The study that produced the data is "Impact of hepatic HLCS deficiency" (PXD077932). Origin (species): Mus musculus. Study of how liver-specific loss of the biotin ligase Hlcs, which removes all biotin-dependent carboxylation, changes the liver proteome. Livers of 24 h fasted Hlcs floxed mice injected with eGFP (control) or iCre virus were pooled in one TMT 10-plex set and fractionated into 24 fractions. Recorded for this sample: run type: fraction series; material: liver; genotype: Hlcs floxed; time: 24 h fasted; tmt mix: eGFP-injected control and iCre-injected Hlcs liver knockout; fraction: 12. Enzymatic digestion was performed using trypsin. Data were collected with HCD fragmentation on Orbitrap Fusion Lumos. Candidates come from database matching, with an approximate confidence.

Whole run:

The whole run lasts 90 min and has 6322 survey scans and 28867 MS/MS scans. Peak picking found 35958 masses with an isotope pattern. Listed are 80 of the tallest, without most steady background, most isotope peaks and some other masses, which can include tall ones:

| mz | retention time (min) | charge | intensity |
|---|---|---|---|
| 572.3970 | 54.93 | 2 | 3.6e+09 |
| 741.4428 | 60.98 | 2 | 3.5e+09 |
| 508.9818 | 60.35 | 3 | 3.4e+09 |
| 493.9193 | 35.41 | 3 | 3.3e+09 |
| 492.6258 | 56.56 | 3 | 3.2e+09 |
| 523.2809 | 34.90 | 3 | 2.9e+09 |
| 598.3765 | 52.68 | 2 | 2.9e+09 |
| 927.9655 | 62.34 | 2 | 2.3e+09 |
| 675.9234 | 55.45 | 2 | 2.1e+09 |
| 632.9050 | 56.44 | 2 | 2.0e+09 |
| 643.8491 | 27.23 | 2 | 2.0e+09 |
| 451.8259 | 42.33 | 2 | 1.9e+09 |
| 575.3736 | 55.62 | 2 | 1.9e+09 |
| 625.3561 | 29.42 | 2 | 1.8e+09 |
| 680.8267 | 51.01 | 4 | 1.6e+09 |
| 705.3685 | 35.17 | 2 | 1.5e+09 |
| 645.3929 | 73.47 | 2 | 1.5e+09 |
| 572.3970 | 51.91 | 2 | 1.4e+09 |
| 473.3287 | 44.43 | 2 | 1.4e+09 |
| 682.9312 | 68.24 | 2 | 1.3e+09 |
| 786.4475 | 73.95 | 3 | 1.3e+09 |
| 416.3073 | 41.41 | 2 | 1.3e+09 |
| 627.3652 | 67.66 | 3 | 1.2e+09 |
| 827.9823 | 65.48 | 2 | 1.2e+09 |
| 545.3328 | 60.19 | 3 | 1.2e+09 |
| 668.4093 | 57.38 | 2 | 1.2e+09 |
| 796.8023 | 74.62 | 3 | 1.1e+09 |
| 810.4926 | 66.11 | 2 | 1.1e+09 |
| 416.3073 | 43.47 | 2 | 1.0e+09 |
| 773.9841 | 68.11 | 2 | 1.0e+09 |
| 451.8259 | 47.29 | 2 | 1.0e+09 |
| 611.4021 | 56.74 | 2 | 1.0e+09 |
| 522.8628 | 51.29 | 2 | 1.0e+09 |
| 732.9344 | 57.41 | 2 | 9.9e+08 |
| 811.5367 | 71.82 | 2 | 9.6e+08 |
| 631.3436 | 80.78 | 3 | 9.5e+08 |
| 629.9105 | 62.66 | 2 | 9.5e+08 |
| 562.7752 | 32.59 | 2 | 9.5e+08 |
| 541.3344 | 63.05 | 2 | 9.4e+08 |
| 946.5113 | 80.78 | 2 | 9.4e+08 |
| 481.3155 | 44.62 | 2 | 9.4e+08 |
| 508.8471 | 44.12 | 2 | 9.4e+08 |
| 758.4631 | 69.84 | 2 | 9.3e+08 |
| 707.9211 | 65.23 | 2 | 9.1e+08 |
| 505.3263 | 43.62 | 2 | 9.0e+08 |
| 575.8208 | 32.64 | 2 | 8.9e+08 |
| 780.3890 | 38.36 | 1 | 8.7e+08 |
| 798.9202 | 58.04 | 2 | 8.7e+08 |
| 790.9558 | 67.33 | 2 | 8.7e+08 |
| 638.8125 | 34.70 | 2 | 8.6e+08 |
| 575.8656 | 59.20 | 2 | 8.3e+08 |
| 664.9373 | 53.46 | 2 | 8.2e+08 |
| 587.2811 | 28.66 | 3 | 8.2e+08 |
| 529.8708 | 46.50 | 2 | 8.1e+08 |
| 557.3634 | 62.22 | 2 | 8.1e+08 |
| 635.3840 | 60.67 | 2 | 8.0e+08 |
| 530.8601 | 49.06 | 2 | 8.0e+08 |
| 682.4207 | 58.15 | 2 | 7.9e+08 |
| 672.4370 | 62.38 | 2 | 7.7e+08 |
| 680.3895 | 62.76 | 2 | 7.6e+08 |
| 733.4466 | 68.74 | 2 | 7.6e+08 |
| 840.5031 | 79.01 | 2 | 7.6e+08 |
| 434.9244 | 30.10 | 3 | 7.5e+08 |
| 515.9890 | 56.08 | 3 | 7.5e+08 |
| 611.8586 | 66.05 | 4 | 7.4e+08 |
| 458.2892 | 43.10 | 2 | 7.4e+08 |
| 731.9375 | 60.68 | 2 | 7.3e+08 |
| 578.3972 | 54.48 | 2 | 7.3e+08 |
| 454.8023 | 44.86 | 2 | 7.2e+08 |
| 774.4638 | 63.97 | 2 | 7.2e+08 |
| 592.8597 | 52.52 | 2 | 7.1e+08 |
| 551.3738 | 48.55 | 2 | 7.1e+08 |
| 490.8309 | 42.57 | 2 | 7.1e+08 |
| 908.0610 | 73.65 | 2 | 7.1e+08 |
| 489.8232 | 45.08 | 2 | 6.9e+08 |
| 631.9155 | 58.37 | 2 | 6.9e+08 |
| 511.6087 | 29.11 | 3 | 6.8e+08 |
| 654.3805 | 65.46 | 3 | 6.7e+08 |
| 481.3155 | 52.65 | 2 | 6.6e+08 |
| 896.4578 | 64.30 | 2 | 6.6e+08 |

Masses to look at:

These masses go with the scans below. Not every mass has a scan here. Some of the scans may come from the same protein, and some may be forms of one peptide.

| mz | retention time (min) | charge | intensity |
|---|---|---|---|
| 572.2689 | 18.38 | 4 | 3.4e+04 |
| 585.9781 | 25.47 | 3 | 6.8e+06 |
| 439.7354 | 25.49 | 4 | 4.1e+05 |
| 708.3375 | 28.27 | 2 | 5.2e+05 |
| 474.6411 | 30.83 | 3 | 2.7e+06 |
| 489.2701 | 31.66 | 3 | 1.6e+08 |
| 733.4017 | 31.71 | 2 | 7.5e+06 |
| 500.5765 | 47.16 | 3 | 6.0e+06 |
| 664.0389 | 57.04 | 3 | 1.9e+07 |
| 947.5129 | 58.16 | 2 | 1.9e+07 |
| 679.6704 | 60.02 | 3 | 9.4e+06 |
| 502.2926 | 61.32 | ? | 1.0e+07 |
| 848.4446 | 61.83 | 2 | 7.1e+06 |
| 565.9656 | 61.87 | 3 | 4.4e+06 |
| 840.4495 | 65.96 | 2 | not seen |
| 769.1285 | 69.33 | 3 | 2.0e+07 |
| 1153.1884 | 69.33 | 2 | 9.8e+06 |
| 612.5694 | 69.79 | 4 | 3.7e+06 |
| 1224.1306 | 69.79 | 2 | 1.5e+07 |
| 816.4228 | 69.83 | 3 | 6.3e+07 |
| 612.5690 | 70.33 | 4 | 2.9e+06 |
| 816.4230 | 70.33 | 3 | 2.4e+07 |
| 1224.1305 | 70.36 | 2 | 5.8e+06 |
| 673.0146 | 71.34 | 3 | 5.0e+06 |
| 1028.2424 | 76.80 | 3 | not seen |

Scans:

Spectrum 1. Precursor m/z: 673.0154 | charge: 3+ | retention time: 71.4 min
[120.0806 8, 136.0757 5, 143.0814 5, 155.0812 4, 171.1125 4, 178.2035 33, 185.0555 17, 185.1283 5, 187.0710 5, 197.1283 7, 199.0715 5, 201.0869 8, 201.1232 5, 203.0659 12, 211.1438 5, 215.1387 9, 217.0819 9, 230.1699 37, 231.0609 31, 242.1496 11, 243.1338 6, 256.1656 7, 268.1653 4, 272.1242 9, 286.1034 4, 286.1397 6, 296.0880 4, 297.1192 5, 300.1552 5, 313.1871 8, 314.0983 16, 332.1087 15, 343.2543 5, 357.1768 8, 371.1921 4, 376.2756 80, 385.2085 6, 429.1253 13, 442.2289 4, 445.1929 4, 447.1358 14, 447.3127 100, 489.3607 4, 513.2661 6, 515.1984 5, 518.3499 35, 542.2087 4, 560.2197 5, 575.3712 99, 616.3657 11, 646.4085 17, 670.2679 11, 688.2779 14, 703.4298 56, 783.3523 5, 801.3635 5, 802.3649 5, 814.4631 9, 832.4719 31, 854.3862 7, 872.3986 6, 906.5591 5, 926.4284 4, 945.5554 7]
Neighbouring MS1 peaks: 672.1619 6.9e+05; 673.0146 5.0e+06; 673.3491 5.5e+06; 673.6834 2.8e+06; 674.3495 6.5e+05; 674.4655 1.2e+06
Top hit: DDTDLGALAAEIEGAGAAK(+229.16)
Probability: 99%
Source protein: Eukaryotic translation initiation factor 5B (Eif5b, Q05D44)
Identified fragments: y1+ = 376.2756, y2+ = 447.3127, y3+ = 518.3499, y4+ = 575.3712, y5+ = 646.4085, y6+ = 703.4298, y7+ = 832.4719, y8+ = 945.5554, b2+ = 231.0609, b3+ = 332.1087, b4+ = 447.1358, b5+ = 560.2197, b7+ = 688.2779, b8+ = 801.3635, b9+ = 872.3986, y7-H2O+ = 814.4631, b3-H2O+ = 314.0983, b4-H2O+ = 429.1253, b5-H2O+ = 542.2087, b7-H2O+ = 670.2679, b8-H2O+ = 783.3523, b9-H2O+ = 854.3862, a2+ = 203.0659, int. AA = 143.0814, int. LG = 171.1125, int. AL = 185.1283, int. EG = 187.0710, int. DT-H2O = 199.0715, int. AE = 201.0869, int. EI-CO = 215.1387, int. DT = 217.0819, int. LGA = 242.1496, int. EI = 243.1338, int. ALA = 256.1656, int. AAE = 272.1242, int. DLG = 286.1397, int. IEG = 300.1552, int. GALA = 313.1871, int. DLGA = 357.1768, int. IEGA = 371.1921, int. LAAE = 385.2085, int. DTDL = 445.1929, whole tag = 230.1699

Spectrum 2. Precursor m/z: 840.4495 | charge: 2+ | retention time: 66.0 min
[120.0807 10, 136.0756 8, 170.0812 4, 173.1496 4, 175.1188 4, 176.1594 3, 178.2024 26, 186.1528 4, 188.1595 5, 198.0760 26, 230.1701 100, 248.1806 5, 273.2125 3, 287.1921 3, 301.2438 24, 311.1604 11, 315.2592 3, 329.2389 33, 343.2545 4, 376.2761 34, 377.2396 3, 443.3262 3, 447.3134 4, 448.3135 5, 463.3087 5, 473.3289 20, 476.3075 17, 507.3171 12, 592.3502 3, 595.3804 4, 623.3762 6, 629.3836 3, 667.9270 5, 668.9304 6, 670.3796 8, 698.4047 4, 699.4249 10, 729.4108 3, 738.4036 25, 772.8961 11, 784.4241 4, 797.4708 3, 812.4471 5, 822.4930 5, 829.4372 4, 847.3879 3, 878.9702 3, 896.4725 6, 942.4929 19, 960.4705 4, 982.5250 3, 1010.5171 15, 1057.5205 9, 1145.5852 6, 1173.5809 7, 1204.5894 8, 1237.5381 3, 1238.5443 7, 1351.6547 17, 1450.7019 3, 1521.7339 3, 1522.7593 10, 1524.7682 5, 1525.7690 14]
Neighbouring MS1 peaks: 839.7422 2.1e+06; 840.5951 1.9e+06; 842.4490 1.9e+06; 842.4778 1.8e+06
Top hit: (+229.16)-VFFDTGNYMK(+229.16)
Probability: 99%
Source protein: UDP-glucuronosyltransferase (Ugt1a5, B2RT14)
Identified fragments: y1+ = 376.2761, y2+ = 507.3171, y3+ = 670.3796, y4+ = 784.4241, y6+ = 942.4929, y7+ = 1057.5205, y8+ = 1204.5894, y9+ = 1351.6547, b1+ = 329.2389, b2+ = 476.3075, b3+ = 623.3762, b4+ = 738.4036, b6+ = 896.4725, b7+ = 1010.5171, b8+ = 1173.5809, a1+ = 301.2438, a2+ = 448.3135, a3+ = 595.3804, a7+ = 982.5250, a8+ = 1145.5852, imm(F) = 120.0807, imm(Y) = 136.0756, whole tag = 230.1701

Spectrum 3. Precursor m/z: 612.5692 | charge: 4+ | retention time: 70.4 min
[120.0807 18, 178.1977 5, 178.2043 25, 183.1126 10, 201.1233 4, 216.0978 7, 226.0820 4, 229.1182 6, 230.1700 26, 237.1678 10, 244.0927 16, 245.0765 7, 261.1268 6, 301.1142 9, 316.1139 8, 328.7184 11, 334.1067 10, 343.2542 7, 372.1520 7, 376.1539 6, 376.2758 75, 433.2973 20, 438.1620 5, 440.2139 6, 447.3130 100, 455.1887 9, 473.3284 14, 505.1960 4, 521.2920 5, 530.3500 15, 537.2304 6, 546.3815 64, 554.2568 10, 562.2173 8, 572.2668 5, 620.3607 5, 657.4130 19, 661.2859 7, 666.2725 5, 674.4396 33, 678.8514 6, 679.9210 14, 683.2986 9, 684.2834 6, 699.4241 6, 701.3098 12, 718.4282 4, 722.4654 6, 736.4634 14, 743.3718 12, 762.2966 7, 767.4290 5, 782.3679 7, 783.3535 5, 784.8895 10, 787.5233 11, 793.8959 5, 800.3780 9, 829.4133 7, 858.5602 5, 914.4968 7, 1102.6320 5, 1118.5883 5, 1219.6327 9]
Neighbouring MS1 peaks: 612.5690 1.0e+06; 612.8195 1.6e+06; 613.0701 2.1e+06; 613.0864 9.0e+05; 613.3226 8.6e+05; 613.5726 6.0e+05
Top hit: NEGATVEVVGEM(+15.99)LDEAIQVAK(+229.16)
Probability: 99%
Source protein: L-serine dehydratase/L-threonine deaminase (Sds, Q8VBT2)
Identified fragments: y1+ = 376.2758, y2+ = 447.3130, y3+ = 546.3815, y4+ = 674.4396, y5+ = 787.5233, y6+ = 858.5602, y8+ = 1102.6320, b2+ = 244.0927, b3+ = 301.1142, b4+ = 372.1520, b6+ = 572.2668, b7+ = 701.3098, b8+ = 800.3780, y4-NH3+ = 657.4130, b2-H2O+ = 226.0820, b5-H2O+ = 455.1887, b6-H2O+ = 554.2568, b7-H2O+ = 683.2986, b7-NH3+ = 684.2834, b8-H2O+ = 782.3679, b8-NH3+ = 783.3535, a2+ = 216.0978, int. TV-H2O = 183.1126, int. TV = 201.1233, int. VE = 229.1182, int. DE = 245.0765, int. M(+15.99)L = 261.1268, int. DEA = 316.1139, int. GEM(+15.99) = 334.1067, int. M(+15.99)LD = 376.1539, int. EM(+15.99)LD = 505.1960, whole tag = 230.1700

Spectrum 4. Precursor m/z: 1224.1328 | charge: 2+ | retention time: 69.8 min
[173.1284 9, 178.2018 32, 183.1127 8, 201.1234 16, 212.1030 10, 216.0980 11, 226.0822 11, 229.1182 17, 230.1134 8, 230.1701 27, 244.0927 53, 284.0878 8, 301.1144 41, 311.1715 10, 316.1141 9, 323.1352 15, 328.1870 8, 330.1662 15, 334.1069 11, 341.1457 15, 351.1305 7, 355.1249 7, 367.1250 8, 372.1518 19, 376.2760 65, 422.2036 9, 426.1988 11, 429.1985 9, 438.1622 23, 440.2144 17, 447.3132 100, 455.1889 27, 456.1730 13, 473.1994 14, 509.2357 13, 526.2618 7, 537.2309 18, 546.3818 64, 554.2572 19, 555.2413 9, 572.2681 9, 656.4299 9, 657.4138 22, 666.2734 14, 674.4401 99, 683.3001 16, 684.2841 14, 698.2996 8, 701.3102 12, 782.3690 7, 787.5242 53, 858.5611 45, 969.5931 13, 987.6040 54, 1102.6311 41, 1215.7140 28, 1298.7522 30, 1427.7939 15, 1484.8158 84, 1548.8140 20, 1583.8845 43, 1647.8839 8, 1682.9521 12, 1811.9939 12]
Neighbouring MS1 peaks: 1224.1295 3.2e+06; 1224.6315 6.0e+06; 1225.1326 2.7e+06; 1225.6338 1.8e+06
Same neutral mass as scan 3, at another charge. Shared peaks include that scan's b7+, y1+, y2+, y3+, y4+, y5+, y6+ and y8+.
Top hit: NEGATVEVVGEM(+15.99)LDEAIQVAK(+229.16)
Probability: 99%
Source protein: L-serine dehydratase/L-threonine deaminase (Sds, Q8VBT2)
Identified fragments: y1+ = 376.2760, y2+ = 447.3132, y3+ = 546.3818, y4+ = 674.4401, y5+ = 787.5242, y6+ = 858.5611, y7+ = 987.6040, y8+ = 1102.6311, y9+ = 1215.7140, y12+ = 1548.8140, y13+ = 1647.8839, b2+ = 244.0927, b3+ = 301.1144, b4+ = 372.1518, b5+ = 473.1994, b6+ = 572.2681, b7+ = 701.3102, y4-H2O+ = 656.4299, y4-NH3+ = 657.4138, y7-H2O+ = 969.5931, y10-CH4SO+ = 1298.7522, y11-CH4SO+ = 1427.7939, y12-CH4SO+ = 1484.8158, y13-CH4SO+ = 1583.8845, y14-CH4SO+ = 1682.9521, y15-CH4SO+ = 1811.9939, b2-H2O+ = 226.0822, b3-NH3+ = 284.0878, b4-NH3+ = 355.1249, b5-H2O+ = 455.1889, b5-NH3+ = 456.1730, b6-H2O+ = 554.2572, b6-NH3+ = 555.2413, b7-H2O+ = 683.3001, b7-NH3+ = 684.2841, b8-H2O+ = 782.3690, a2+ = 216.0980, int. TV-CO = 173.1284, int. TV-H2O = 183.1127, int. TV = 201.1234, int. GAT-H2O = 212.1030, int. VE = 229.1182, int. GAT = 230.1134, int. DEA = 316.1141, int. VEV = 328.1870, int. TVE = 330.1662, int. GEM(+15.99) = 334.1069, int. LDEA = 429.1985, whole tag = 230.1701

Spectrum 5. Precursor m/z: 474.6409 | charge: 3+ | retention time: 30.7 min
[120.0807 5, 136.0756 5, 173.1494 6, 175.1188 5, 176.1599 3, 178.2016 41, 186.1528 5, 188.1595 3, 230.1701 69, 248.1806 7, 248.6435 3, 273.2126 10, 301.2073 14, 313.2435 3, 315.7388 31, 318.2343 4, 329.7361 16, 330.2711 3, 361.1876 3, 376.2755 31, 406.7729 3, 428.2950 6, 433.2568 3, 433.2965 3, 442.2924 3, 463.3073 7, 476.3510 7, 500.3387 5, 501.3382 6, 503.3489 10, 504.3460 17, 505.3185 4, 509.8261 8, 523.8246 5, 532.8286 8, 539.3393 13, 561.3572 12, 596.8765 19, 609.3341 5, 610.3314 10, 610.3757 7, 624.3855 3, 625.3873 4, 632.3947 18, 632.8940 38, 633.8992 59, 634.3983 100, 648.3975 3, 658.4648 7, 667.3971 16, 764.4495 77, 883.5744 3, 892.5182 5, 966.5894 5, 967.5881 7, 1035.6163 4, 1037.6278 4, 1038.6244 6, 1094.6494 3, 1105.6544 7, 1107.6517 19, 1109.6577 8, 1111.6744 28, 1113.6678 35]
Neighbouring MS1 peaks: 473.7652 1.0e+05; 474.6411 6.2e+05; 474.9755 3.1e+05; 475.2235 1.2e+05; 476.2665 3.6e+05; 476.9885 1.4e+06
Top hit: (+229.16)-AK(+229.16)PGAYK(+229.16)
Probability: 99%
Source protein: BOS complex subunit NOMO1 (Nomo1, Q6GQT9)
Identified fragments: y1+ = 376.2755, y2+ = 539.3393, y3+ = 610.3757, y4+ = 667.3971, y5+ = 764.4495, y6++ = 561.3572, b1+ = 301.2073, b2+ = 658.4648, b2++ = 329.7361, b4++ = 406.7729, b5+ = 883.5744, b5++ = 442.2924, b6++ = 523.8246, a1+ = 273.2126, imm(Y) = 136.0756, whole tag = 230.1701

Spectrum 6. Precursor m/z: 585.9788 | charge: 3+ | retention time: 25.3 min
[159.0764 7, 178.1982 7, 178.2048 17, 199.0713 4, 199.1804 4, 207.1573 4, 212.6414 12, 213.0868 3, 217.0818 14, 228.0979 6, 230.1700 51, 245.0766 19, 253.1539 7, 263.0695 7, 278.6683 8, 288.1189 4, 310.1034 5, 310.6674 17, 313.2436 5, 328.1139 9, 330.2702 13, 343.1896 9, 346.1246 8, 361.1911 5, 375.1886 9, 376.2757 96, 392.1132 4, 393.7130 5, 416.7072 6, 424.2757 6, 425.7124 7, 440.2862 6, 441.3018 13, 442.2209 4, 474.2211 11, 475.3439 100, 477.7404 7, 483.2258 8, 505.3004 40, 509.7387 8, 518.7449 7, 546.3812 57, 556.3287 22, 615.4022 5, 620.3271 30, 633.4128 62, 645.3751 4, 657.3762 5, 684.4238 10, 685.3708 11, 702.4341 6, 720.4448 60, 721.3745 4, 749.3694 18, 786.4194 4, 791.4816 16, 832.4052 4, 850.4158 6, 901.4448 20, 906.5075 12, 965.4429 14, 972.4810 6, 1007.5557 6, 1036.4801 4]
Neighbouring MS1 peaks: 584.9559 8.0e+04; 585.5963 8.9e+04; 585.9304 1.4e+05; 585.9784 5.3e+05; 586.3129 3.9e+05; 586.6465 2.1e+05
Top hit: K(+229.16)M(+15.99)DETDASSAVK(+229.16)
Probability: 90%
Other candidates: (+229.16)-KM(+15.99)DETDASSAVK(+229.16) [5%]
Too few site-determining ions to place the modification firmly.
Source protein: TAR DNA-binding protein 43 (Tardbp, Q921F2)
Identified fragments for the first candidate: y1+ = 376.2757, y2+ = 475.3439, y3+ = 546.3812, y4+ = 633.4128, y5+ = 720.4448, y6+ = 791.4816, y7+ = 906.5075, y8+ = 1007.5557, b2+ = 505.3004, b2++ = 253.1539, b3+ = 620.3271, b3++ = 310.6674, b4+ = 749.3694, b4++ = 375.1886, b5+ = 850.4158, b5++ = 425.7124, b6+ = 965.4429, b6++ = 483.2258, b7+ = 1036.4801, b7++ = 518.7449, y4-H2O+ = 615.4022, y5-H2O+ = 702.4341, b2-CH4SO+ = 441.3018, b3-CH4SO+ = 556.3287, b4-CH4SO+ = 685.3708, b5-CH4SO+ = 786.4194, b5-H2O+ = 832.4052, b5-H2O++ = 416.7072, b6-CH4SO+ = 901.4448, b6-H2O++ = 474.2211, b7-CH4SO+ = 972.4810, b7-H2O++ = 509.7387, a1+ = 330.2702, a4+ = 721.3745, int. AS = 159.0764, int. TD-H2O = 199.0713, int. TD = 217.0818, int. DE = 245.0766, int. M(+15.99)D = 263.0695, int. TDA = 288.1189, int. DET-H2O = 328.1139, int. DET = 346.1246, int. M(+15.99)DE = 392.1132, whole tag = 230.1700

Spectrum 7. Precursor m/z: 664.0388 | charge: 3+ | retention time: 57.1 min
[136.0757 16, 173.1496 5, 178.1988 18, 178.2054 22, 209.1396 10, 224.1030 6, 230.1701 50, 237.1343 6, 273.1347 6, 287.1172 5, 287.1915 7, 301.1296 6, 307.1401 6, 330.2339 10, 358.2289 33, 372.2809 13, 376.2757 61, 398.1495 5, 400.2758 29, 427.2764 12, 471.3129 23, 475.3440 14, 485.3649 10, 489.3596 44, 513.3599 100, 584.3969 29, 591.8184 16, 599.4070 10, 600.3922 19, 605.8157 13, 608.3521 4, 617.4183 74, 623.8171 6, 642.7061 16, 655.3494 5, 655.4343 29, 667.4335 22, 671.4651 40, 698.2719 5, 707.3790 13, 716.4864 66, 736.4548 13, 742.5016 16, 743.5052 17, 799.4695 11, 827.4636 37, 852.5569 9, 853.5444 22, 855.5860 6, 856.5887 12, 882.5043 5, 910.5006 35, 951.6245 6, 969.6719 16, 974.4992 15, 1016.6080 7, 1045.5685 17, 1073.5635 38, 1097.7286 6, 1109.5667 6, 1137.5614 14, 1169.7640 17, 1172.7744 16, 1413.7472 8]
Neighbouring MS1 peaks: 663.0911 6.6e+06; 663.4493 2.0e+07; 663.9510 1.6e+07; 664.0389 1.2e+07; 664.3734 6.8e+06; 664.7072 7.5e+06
Top hit: (+229.16)-GLLPGC(+57.02)M(+15.99)YHVQLK(+229.16)
Probability: 99%
Source protein: BOS complex subunit NOMO1 (Nomo1, Q6GQT9)
Identified fragments: y1+ = 376.2757, y2+ = 489.3596, y3+ = 617.4183, y4+ = 716.4864, y5+ = 853.5444, y5++ = 427.2764, y6+ = 1016.6080, b1+ = 287.1915, b2+ = 400.2758, b3+ = 513.3599, b5+ = 667.4335, b6+ = 827.4636, b7+ = 974.4992, b8+ = 1137.5614, y3-H2O+ = 599.4070, y3-NH3+ = 600.3922, y10-CH4SO+ = 1413.7472, b7-CH4SO+ = 910.5006, b8-CH4SO+ = 1073.5635, a2+ = 372.2809, a3+ = 485.3649, a6+ = 799.4695, a8+ = 1109.5667, precursor-CH4SO+++ = 642.7061, int. HV-CO = 209.1396, int. HV = 237.1343, int. YH-CO = 273.1347, int. YH = 301.1296, imm(Y) = 136.0757, whole tag = 230.1701
Probably mixed in: (+229.16)-QILAPVVK(+229.16) (2+, m/z 663.45): b2+ = 471.3129, y2+ = 475.3440, b3+ = 584.3969, b4+ = 655.4343, y4+ = 671.4651, y5+ = 742.5016, y6+ = 855.5860

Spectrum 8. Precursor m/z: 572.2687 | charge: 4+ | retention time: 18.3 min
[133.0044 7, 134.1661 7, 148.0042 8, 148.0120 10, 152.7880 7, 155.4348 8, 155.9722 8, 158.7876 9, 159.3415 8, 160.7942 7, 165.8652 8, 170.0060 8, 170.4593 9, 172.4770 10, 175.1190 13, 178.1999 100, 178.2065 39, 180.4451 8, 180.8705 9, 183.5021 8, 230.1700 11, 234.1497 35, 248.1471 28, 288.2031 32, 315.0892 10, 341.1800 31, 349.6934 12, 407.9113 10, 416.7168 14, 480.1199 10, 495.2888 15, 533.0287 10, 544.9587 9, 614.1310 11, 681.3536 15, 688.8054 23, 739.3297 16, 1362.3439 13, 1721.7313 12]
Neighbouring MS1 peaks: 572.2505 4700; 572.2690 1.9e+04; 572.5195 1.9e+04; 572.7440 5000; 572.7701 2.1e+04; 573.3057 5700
Top hit: (+229.16)-QHADQTANEDDSEGRDLR
Probability: 90%
Source protein: Bile acid receptor (Nr1h4, Q60641)
Identified fragments: y1+ = 175.1190, y2+ = 288.2031, y7++ = 416.7168, y12++ = 688.8054, y13++ = 739.3297, b2+ = 495.2888, b2++ = 248.1471, b4+ = 681.3536, b4++ = 341.1800, whole tag = 230.1700

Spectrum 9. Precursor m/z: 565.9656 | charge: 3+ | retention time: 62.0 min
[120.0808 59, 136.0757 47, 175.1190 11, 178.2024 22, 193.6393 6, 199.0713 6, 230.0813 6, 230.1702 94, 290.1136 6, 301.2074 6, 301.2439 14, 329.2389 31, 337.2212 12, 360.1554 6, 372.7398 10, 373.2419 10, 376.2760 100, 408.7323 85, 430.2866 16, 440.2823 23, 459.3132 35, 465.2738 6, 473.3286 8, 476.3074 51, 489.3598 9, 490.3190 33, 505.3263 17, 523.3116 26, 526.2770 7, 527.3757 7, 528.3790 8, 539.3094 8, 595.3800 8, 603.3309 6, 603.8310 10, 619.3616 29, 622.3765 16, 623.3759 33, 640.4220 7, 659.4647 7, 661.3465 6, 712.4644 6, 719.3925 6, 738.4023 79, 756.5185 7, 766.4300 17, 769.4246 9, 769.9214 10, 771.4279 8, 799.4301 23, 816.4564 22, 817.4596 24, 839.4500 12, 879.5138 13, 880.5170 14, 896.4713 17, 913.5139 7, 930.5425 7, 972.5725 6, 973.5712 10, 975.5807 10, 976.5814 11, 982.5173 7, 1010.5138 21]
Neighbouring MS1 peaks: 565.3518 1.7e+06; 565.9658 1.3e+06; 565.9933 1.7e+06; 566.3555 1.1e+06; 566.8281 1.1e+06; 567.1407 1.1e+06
Relative to scan 2, the neutral mass is about 15.99 Da heavier. Recurring here: that scan's b1+, b2+, b3+, b4+, b6+, b7+ and y1+. Shifted by that mass: that scan's y2+ to 523.3116.
Top hit: (+229.16)-VFFDTGNYM(+15.99)K(+229.16)
Probability: 99%
Source protein: UDP-glucuronosyltransferase (Ugt1a5, B2RT14)
Identified fragments: y1+ = 376.2760, y2+ = 523.3116, b1+ = 329.2389, b2+ = 476.3074, b3+ = 623.3759, b4+ = 738.4023, b5+ = 839.4500, b6+ = 896.4713, b7+ = 1010.5138, y2-CH4SO+ = 459.3132, y3-CH4SO+ = 622.3765, a1+ = 301.2439, a3+ = 595.3800, a7+ = 982.5173, imm(F) = 120.0808, imm(Y) = 136.0757, whole tag = 230.1702
Probably mixed in: (+229.16)-RAPFDLFENK(+229.16) (3+, m/z 565.66): y2+ = 490.3190, y3+ = 619.3616, y4+ = 766.4300, b5+ = 816.4564, y5+ = 879.5138

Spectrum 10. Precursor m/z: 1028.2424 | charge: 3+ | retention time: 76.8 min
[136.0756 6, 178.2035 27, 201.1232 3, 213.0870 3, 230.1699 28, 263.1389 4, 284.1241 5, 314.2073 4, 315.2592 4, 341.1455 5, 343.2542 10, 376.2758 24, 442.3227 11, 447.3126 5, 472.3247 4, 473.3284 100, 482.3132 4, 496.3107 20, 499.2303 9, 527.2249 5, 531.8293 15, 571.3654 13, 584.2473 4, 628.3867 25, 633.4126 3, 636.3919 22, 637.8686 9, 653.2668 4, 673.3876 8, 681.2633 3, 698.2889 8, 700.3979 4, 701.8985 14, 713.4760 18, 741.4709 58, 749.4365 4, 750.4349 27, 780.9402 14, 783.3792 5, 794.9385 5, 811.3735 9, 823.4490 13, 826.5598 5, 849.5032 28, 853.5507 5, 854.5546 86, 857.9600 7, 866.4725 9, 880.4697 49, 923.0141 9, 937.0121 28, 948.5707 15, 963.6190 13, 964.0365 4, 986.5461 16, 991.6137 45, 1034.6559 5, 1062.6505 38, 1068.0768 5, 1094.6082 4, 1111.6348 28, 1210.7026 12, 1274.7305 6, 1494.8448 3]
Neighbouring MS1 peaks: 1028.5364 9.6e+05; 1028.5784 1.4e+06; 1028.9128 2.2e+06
Top hit: (+229.16)-LVEGILHAPDAGWGNLVYVVNYPK(+229.16)
Probability: 99%
Source protein: TAR DNA-binding protein 43 (Tardbp, Q921F2)
Identified fragments: y1+ = 376.2758, y2+ = 473.3284, y3+ = 636.3919, y4+ = 750.4349, y5+ = 849.5032, y6+ = 948.5707, y7+ = 1111.6348, y8+ = 1210.7026, y11+ = 1494.8448, b1+ = 343.2542, b2+ = 442.3227, b3+ = 571.3654, b4+ = 628.3867, b5+ = 741.4709, b6+ = 854.5546, b7+ = 991.6137, b7++ = 496.3107, b8+ = 1062.6505, b8++ = 531.8293, b10+ = 1274.7305, b10++ = 637.8686, b11++ = 673.3876, b12++ = 701.8985, b13++ = 794.9385, b14++ = 823.4490, b15++ = 880.4697, b16++ = 937.0121, b17++ = 986.5461, b18++ = 1068.0768, y7-NH3+ = 1094.6082, a1+ = 315.2592, a5+ = 713.4760, a6+ = 826.5598, a7+ = 963.6190, a8+ = 1034.6559, int. PD = 213.0870, int. VY = 263.1389, int. APD = 284.1241, int. PDAG = 341.1455, int. PDAGW = 527.2249, int. PDAGWG = 584.2473, imm(Y) = 136.0756, whole tag = 230.1699

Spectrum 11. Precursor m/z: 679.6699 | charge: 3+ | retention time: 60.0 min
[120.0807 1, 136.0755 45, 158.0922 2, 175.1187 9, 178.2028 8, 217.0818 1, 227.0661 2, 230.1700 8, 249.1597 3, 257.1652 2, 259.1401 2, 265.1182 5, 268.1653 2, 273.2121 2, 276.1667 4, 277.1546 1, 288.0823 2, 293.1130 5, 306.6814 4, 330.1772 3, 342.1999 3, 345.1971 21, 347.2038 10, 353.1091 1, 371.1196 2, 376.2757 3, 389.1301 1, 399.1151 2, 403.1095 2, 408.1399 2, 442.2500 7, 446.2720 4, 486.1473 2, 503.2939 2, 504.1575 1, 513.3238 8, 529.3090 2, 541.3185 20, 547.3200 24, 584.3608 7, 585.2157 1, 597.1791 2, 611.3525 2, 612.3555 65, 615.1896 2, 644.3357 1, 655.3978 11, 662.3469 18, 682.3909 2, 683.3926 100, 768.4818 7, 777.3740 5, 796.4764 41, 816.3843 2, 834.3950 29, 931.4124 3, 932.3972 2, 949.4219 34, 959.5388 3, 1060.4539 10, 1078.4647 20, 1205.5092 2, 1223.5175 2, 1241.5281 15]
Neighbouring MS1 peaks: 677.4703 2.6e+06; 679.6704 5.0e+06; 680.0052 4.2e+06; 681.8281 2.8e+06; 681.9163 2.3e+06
Top hit: (+229.16)-DPVAALYEDGDDTVATR
Probability: 99%
Source protein: Phosphatidylcholine-sterol acyltransferase (Lcat, P16301)
Identified fragments: y1+ = 175.1187, y2+ = 276.1667, y3+ = 347.2038, y4+ = 446.2720, y5+ = 547.3200, y6+ = 662.3469, y7+ = 777.3740, y8+ = 834.3950, y9+ = 949.4219, y10+ = 1078.4647, y11+ = 1241.5281, b1+ = 345.1971, b2+ = 442.2500, b3+ = 541.3185, b4+ = 612.3555, b5+ = 683.3926, b6+ = 796.4764, b7+ = 959.5388, y1-NH3+ = 158.0922, y2-NH3+ = 259.1401, y3-NH3+ = 330.1772, y5-H2O+ = 529.3090, y6-H2O+ = 644.3357, y8-H2O+ = 816.3843, y9-H2O+ = 931.4124, y9-NH3+ = 932.3972, y10-H2O+ = 1060.4539, y11-H2O+ = 1223.5175, a3+ = 513.3238, a4+ = 584.3608, a5+ = 655.3978, a6+ = 768.4818, int. DT = 217.0818, int. LY-CO = 249.1597, int. YE-CO = 265.1182, int. PVA = 268.1653, int. LY = 277.1546, int. DGD = 288.0823, int. YE = 293.1130, int. GDDT = 389.1301, int. DGDD = 403.1095, int. YED = 408.1399, imm(Y) = 136.0755, whole tag = 230.1700

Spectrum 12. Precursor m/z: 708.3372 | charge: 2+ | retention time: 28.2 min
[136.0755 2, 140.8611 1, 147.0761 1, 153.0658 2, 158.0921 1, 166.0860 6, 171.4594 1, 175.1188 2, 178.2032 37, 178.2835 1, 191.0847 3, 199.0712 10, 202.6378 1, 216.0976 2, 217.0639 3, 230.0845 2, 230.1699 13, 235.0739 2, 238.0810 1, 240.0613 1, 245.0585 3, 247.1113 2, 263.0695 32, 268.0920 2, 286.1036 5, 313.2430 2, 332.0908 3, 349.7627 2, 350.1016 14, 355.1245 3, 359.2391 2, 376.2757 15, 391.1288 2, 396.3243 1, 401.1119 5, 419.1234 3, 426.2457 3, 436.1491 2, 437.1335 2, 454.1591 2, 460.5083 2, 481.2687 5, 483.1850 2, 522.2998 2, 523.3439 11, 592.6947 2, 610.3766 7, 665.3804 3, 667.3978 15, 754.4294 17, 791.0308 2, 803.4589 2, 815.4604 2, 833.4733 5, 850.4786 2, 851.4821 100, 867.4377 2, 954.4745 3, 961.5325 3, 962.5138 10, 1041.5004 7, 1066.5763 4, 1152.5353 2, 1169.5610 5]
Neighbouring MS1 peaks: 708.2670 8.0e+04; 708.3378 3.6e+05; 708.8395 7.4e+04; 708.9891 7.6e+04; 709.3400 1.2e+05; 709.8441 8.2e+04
Top hit: M(+15.99)DSSQPSGSFK(+229.16)
Probability: 99%
Source protein: L-serine dehydratase/L-threonine deaminase (Sds, Q8VBT2)
Identified fragments: y1+ = 376.2757, y2+ = 523.3439, y3+ = 610.3766, y4+ = 667.3978, y5+ = 754.4294, y6+ = 851.4821, y6++ = 426.2457, y8+ = 1066.5763, b2+ = 263.0695, b3+ = 350.1016, b4+ = 437.1335, y6-H2O+ = 833.4733, y7-H2O+ = 961.5325, y7-NH3+ = 962.5138, y7-H2O++ = 481.2687, b2-CH4SO+ = 199.0712, b2-H2O+ = 245.0585, b3-CH4SO+ = 286.1036, b3-H2O+ = 332.0908, b4-H2O+ = 419.1234, a2+ = 235.0739, int. SQ = 216.0976, whole tag = 230.1699

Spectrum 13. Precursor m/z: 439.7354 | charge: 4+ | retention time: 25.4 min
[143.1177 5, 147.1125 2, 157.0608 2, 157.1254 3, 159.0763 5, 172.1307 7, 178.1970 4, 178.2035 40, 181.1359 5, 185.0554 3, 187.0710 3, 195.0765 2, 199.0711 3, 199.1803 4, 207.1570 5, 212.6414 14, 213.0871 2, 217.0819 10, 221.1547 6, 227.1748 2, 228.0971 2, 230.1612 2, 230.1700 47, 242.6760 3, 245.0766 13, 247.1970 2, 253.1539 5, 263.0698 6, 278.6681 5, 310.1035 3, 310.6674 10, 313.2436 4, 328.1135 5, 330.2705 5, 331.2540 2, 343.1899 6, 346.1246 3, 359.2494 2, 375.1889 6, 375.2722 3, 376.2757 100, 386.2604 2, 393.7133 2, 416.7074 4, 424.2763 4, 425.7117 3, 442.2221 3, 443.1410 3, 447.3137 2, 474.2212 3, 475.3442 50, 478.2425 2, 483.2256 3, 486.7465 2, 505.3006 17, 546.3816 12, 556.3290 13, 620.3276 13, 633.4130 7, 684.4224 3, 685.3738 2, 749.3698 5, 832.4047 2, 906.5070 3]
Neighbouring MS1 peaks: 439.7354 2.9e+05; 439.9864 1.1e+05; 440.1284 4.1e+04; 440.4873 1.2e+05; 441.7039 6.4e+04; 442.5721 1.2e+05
The same neutral mass as scan 6, in a different charge state and at about the same time. The peaks in common include scan 6's b4++, b5++, b6++, y1+, y2+, y3+, y4+ and y7+.
Top hit: K(+229.16)M(+15.99)DETDASSAVK(+229.16)
Probability: 75%
Other candidates: (+229.16)-KM(+15.99)DETDASSAVK(+229.16) [20%]
Too few site-determining ions to place the modification firmly.
Source protein: TAR DNA-binding protein 43 (Tardbp, Q921F2)
Identified fragments for the first candidate: y1+ = 376.2757, y2+ = 475.3442, y3+ = 546.3816, y4+ = 633.4130, y7+ = 906.5070, b2+ = 505.3006, b2++ = 253.1539, b3+ = 620.3276, b3++ = 310.6674, b4+ = 749.3698, b4++ = 375.1889, b5++ = 425.7117, b6++ = 483.2256, y1-NH3+ = 359.2494, b3-CH4SO+ = 556.3290, b4-CH4SO+ = 685.3738, b5-H2O+ = 832.4047, b5-H2O++ = 416.7074, b6-H2O++ = 474.2212, a1+ = 330.2705, int. AS = 159.0763, int. DA = 187.0710, int. TD-H2O = 199.0711, int. TD = 217.0819, int. DE = 245.0766, int. M(+15.99)D = 263.0698, int. DET-H2O = 328.1135, int. DET = 346.1246, whole tag = 230.1700

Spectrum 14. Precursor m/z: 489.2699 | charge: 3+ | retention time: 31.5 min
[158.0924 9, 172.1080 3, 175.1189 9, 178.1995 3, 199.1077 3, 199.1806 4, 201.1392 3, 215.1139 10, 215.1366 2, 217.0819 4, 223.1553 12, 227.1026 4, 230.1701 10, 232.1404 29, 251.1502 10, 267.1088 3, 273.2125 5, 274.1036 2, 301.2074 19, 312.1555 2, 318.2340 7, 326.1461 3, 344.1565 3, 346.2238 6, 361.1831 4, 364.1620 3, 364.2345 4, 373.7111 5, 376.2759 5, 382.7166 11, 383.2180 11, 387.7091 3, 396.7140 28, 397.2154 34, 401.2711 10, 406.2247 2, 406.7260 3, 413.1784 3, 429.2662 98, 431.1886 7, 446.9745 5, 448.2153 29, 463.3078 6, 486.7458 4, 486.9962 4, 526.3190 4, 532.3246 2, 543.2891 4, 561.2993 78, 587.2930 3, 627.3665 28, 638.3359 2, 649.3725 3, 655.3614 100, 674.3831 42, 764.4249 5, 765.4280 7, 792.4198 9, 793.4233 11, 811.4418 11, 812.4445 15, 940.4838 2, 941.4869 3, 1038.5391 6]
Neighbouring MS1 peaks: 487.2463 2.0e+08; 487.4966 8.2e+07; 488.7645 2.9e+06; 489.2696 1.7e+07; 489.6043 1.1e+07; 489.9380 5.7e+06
Top hit: (+229.16)-AQPEHIISEGR
Probability: 99%
Source protein: 3-mercaptopyruvate sulfurtransferase (Mpst, Q99J99)
Identified fragments: y1+ = 175.1189, y2+ = 232.1404, y3+ = 361.1831, y4+ = 448.2153, y5+ = 561.2993, y6+ = 674.3831, y7+ = 811.4418, y7++ = 406.2247, y8+ = 940.4838, b1+ = 301.2074, b2+ = 429.2662, b3+ = 526.3190, b4+ = 655.3614, b5+ = 792.4198, b5++ = 396.7140, y1-NH3+ = 158.0924, y2-NH3+ = 215.1139, y3-NH3+ = 344.1565, y4-NH3+ = 431.1886, y5-H2O+ = 543.2891, y7-H2O++ = 397.2154, b4-NH3+ = 638.3359, b5-H2O++ = 387.7091, a1+ = 273.2125, a2+ = 401.2711, a4+ = 627.3665, a5+ = 764.4249, int. PE-CO = 199.1077, int. SE = 217.0819, int. HI-CO = 223.1553, int. PE = 227.1026, int. HI = 251.1502, int. EH = 267.1088, int. SEG = 274.1036, int. PEH = 364.1620, int. HII = 364.2345, whole tag = 230.1701

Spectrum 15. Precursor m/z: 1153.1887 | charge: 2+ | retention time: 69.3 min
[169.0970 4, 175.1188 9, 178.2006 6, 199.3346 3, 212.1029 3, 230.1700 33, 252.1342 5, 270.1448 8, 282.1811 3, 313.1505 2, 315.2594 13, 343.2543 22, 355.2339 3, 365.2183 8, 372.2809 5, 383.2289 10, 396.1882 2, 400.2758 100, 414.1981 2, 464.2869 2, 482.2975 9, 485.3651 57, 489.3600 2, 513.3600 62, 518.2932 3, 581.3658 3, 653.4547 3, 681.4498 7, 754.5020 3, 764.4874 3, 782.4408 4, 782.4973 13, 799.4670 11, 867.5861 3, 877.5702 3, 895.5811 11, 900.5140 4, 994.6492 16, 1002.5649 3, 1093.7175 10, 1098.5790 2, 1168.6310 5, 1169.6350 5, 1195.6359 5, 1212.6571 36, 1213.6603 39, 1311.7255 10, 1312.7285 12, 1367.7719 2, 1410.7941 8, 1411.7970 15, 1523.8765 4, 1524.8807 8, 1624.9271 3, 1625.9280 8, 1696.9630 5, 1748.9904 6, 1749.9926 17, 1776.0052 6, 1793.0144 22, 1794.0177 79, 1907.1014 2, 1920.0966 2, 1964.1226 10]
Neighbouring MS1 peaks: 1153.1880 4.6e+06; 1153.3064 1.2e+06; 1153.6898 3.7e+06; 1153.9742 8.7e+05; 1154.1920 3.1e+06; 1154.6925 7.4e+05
Top hit: (+229.16)-LGIPATIVVPNTTPALTIER
Probability: 99%
Source protein: L-serine dehydratase/L-threonine deaminase (Sds, Q8VBT2)
Identified fragments: y1+ = 175.1188, y4+ = 518.2932, y7+ = 799.4670, y8+ = 900.5140, y11+ = 1212.6571, y12+ = 1311.7255, y13+ = 1410.7941, y14+ = 1523.8765, y15+ = 1624.9271, y17+ = 1793.0144, b1+ = 343.2543, b2+ = 400.2758, b3+ = 513.3600, b5+ = 681.4498, b6+ = 782.4973, b7+ = 895.5811, b8+ = 994.6492, b9+ = 1093.7175, y7-NH3+ = 782.4408, y10-NH3+ = 1098.5790, y11-NH3+ = 1195.6359, b6-H2O+ = 764.4874, b7-H2O+ = 877.5702, a1+ = 315.2594, a2+ = 372.2809, a3+ = 485.3651, a5+ = 653.4547, a6+ = 754.5020, a7+ = 867.5861, int. PA = 169.0970, int. PN = 212.1029, int. PAT-H2O = 252.1342, int. PAT = 270.1448, int. IPA = 282.1811, int. PNT = 313.1505, int. IPAT = 383.2289, int. PNTT = 414.1981, int. PATIV = 482.2975, int. PATIVV = 581.3658, whole tag = 230.1700, y11+ isotope = 1213.6603, y12+ isotope = 1312.7285

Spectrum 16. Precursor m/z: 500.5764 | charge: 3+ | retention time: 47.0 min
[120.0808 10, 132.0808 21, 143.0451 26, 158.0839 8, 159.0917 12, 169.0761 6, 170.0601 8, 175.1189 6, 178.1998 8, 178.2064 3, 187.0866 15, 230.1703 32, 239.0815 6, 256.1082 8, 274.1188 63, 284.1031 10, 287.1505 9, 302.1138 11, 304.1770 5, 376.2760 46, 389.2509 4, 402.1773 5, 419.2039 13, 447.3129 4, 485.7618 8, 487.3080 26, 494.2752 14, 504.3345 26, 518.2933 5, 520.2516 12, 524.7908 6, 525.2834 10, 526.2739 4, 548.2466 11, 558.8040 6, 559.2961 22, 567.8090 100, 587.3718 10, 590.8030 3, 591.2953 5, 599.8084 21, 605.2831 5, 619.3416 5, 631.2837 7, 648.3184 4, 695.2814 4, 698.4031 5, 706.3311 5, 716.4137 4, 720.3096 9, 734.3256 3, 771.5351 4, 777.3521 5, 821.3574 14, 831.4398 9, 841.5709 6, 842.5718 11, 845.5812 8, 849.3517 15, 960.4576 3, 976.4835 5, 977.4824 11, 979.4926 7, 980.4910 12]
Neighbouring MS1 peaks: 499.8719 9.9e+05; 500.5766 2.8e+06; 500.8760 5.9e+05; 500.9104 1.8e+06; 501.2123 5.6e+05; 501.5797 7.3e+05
Top hit: DWFRDEM(+15.99)QK(+229.16)
Probability: 99%
Source protein: Eukaryotic translation initiation factor 5B (Eif5b, Q05D44)
Identified fragments: y1+ = 376.2760, y2+ = 504.3345, y6++ = 526.2739, y7++ = 599.8084, b2+ = 302.1138, b4+ = 605.2831, b5+ = 720.3096, b6+ = 849.3517, y2-NH3+ = 487.3080, y3-CH4SO+ = 587.3718, y4-CH4SO+ = 716.4137, y5-CH4SO+ = 831.4398, y6-CH4SO++ = 494.2752, y7-CH4SO++ = 567.8090, y7-H2O++ = 590.8030, y7-NH3++ = 591.2953, b2-H2O+ = 284.1031, a2+ = 274.1188, a6+ = 821.3574, int. FRD = 419.2039, int. FRDE = 548.2466, imm(F) = 120.0808, imm(W) = 159.0917, whole tag = 230.1703

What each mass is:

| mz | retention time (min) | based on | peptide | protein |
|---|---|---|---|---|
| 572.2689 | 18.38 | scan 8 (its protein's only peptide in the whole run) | (+229.16)-QHADQTANEDDSEGRDLR | Nr1h4 (rests on one peptide) |
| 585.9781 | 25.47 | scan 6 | K(+229.16)M(+15.99)DETDASSAVK(+229.16) (site uncertain) | Tardbp |
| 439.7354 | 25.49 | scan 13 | K(+229.16)M(+15.99)DETDASSAVK(+229.16) (site uncertain) | Tardbp |
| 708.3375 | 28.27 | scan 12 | M(+15.99)DSSQPSGSFK(+229.16) | Sds |
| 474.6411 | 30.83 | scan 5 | (+229.16)-AK(+229.16)PGAYK(+229.16) | Nomo1 |
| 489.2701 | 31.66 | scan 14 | (+229.16)-AQPEHIISEGR | Mpst |
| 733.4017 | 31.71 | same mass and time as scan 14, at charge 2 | (+229.16)-AQPEHIISEGR | Mpst |
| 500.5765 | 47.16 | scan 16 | DWFRDEM(+15.99)QK(+229.16) | Eif5b |
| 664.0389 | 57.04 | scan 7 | (+229.16)-GLLPGC(+57.02)M(+15.99)YHVQLK(+229.16) | Nomo1 |
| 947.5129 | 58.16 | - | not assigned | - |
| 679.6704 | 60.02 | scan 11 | (+229.16)-DPVAALYEDGDDTVATR | Lcat |
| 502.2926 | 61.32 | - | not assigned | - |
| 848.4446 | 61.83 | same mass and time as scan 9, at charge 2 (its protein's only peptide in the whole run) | (+229.16)-VFFDTGNYM(+15.99)K(+229.16) | Ugt1a5 (rests on one peptide) |
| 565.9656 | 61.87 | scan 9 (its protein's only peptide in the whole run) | (+229.16)-VFFDTGNYM(+15.99)K(+229.16) | Ugt1a5 (rests on one peptide) |
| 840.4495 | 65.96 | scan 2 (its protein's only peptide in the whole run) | (+229.16)-VFFDTGNYMK(+229.16) | Ugt1a5 (rests on one peptide) |
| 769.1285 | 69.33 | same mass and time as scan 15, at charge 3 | (+229.16)-LGIPATIVVPNTTPALTIER | Sds |
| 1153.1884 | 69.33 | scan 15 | (+229.16)-LGIPATIVVPNTTPALTIER | Sds |
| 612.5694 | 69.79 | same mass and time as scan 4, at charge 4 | NEGATVEVVGEM(+15.99)LDEAIQVAK(+229.16) | Sds |
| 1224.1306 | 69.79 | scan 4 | NEGATVEVVGEM(+15.99)LDEAIQVAK(+229.16) | Sds |
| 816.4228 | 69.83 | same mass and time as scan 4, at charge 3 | NEGATVEVVGEM(+15.99)LDEAIQVAK(+229.16) | Sds |
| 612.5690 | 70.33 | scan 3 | NEGATVEVVGEM(+15.99)LDEAIQVAK(+229.16) | Sds |
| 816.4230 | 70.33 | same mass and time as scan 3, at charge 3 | NEGATVEVVGEM(+15.99)LDEAIQVAK(+229.16) | Sds |
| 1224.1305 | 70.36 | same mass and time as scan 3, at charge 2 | NEGATVEVVGEM(+15.99)LDEAIQVAK(+229.16) | Sds |
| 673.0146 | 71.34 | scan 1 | DDTDLGALAAEIEGAGAAK(+229.16) | Eif5b |
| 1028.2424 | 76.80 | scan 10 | (+229.16)-LVEGILHAPDAGWGNLVYVVNYPK(+229.16) | Tardbp |

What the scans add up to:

- Scans 1 and 16: 2 peptides of Eukaryotic translation initiation factor 5B (Eif5b, Q05D44). These scans cover residues 15-33 and 1192-1200 of its 1216 residues.
- Scans 3, 4, 12 and 15: 3 peptides of L-serine dehydratase/L-threonine deaminase (Sds, Q8VBT2). These scans cover residues 31-41, 79-98 and 101-121 of its 327 residues.
- Scans 5 and 7: 2 peptides of BOS complex subunit NOMO1 (Nomo1, Q6GQT9). These scans cover residues 449-455 and 999-1011 of its 1214 residues.
- Scans 6, 10 and 13: 2 peptides of TAR DNA-binding protein 43 (Tardbp, Q921F2). These scans cover residues 56-79 and 84-95 of its 414 residues.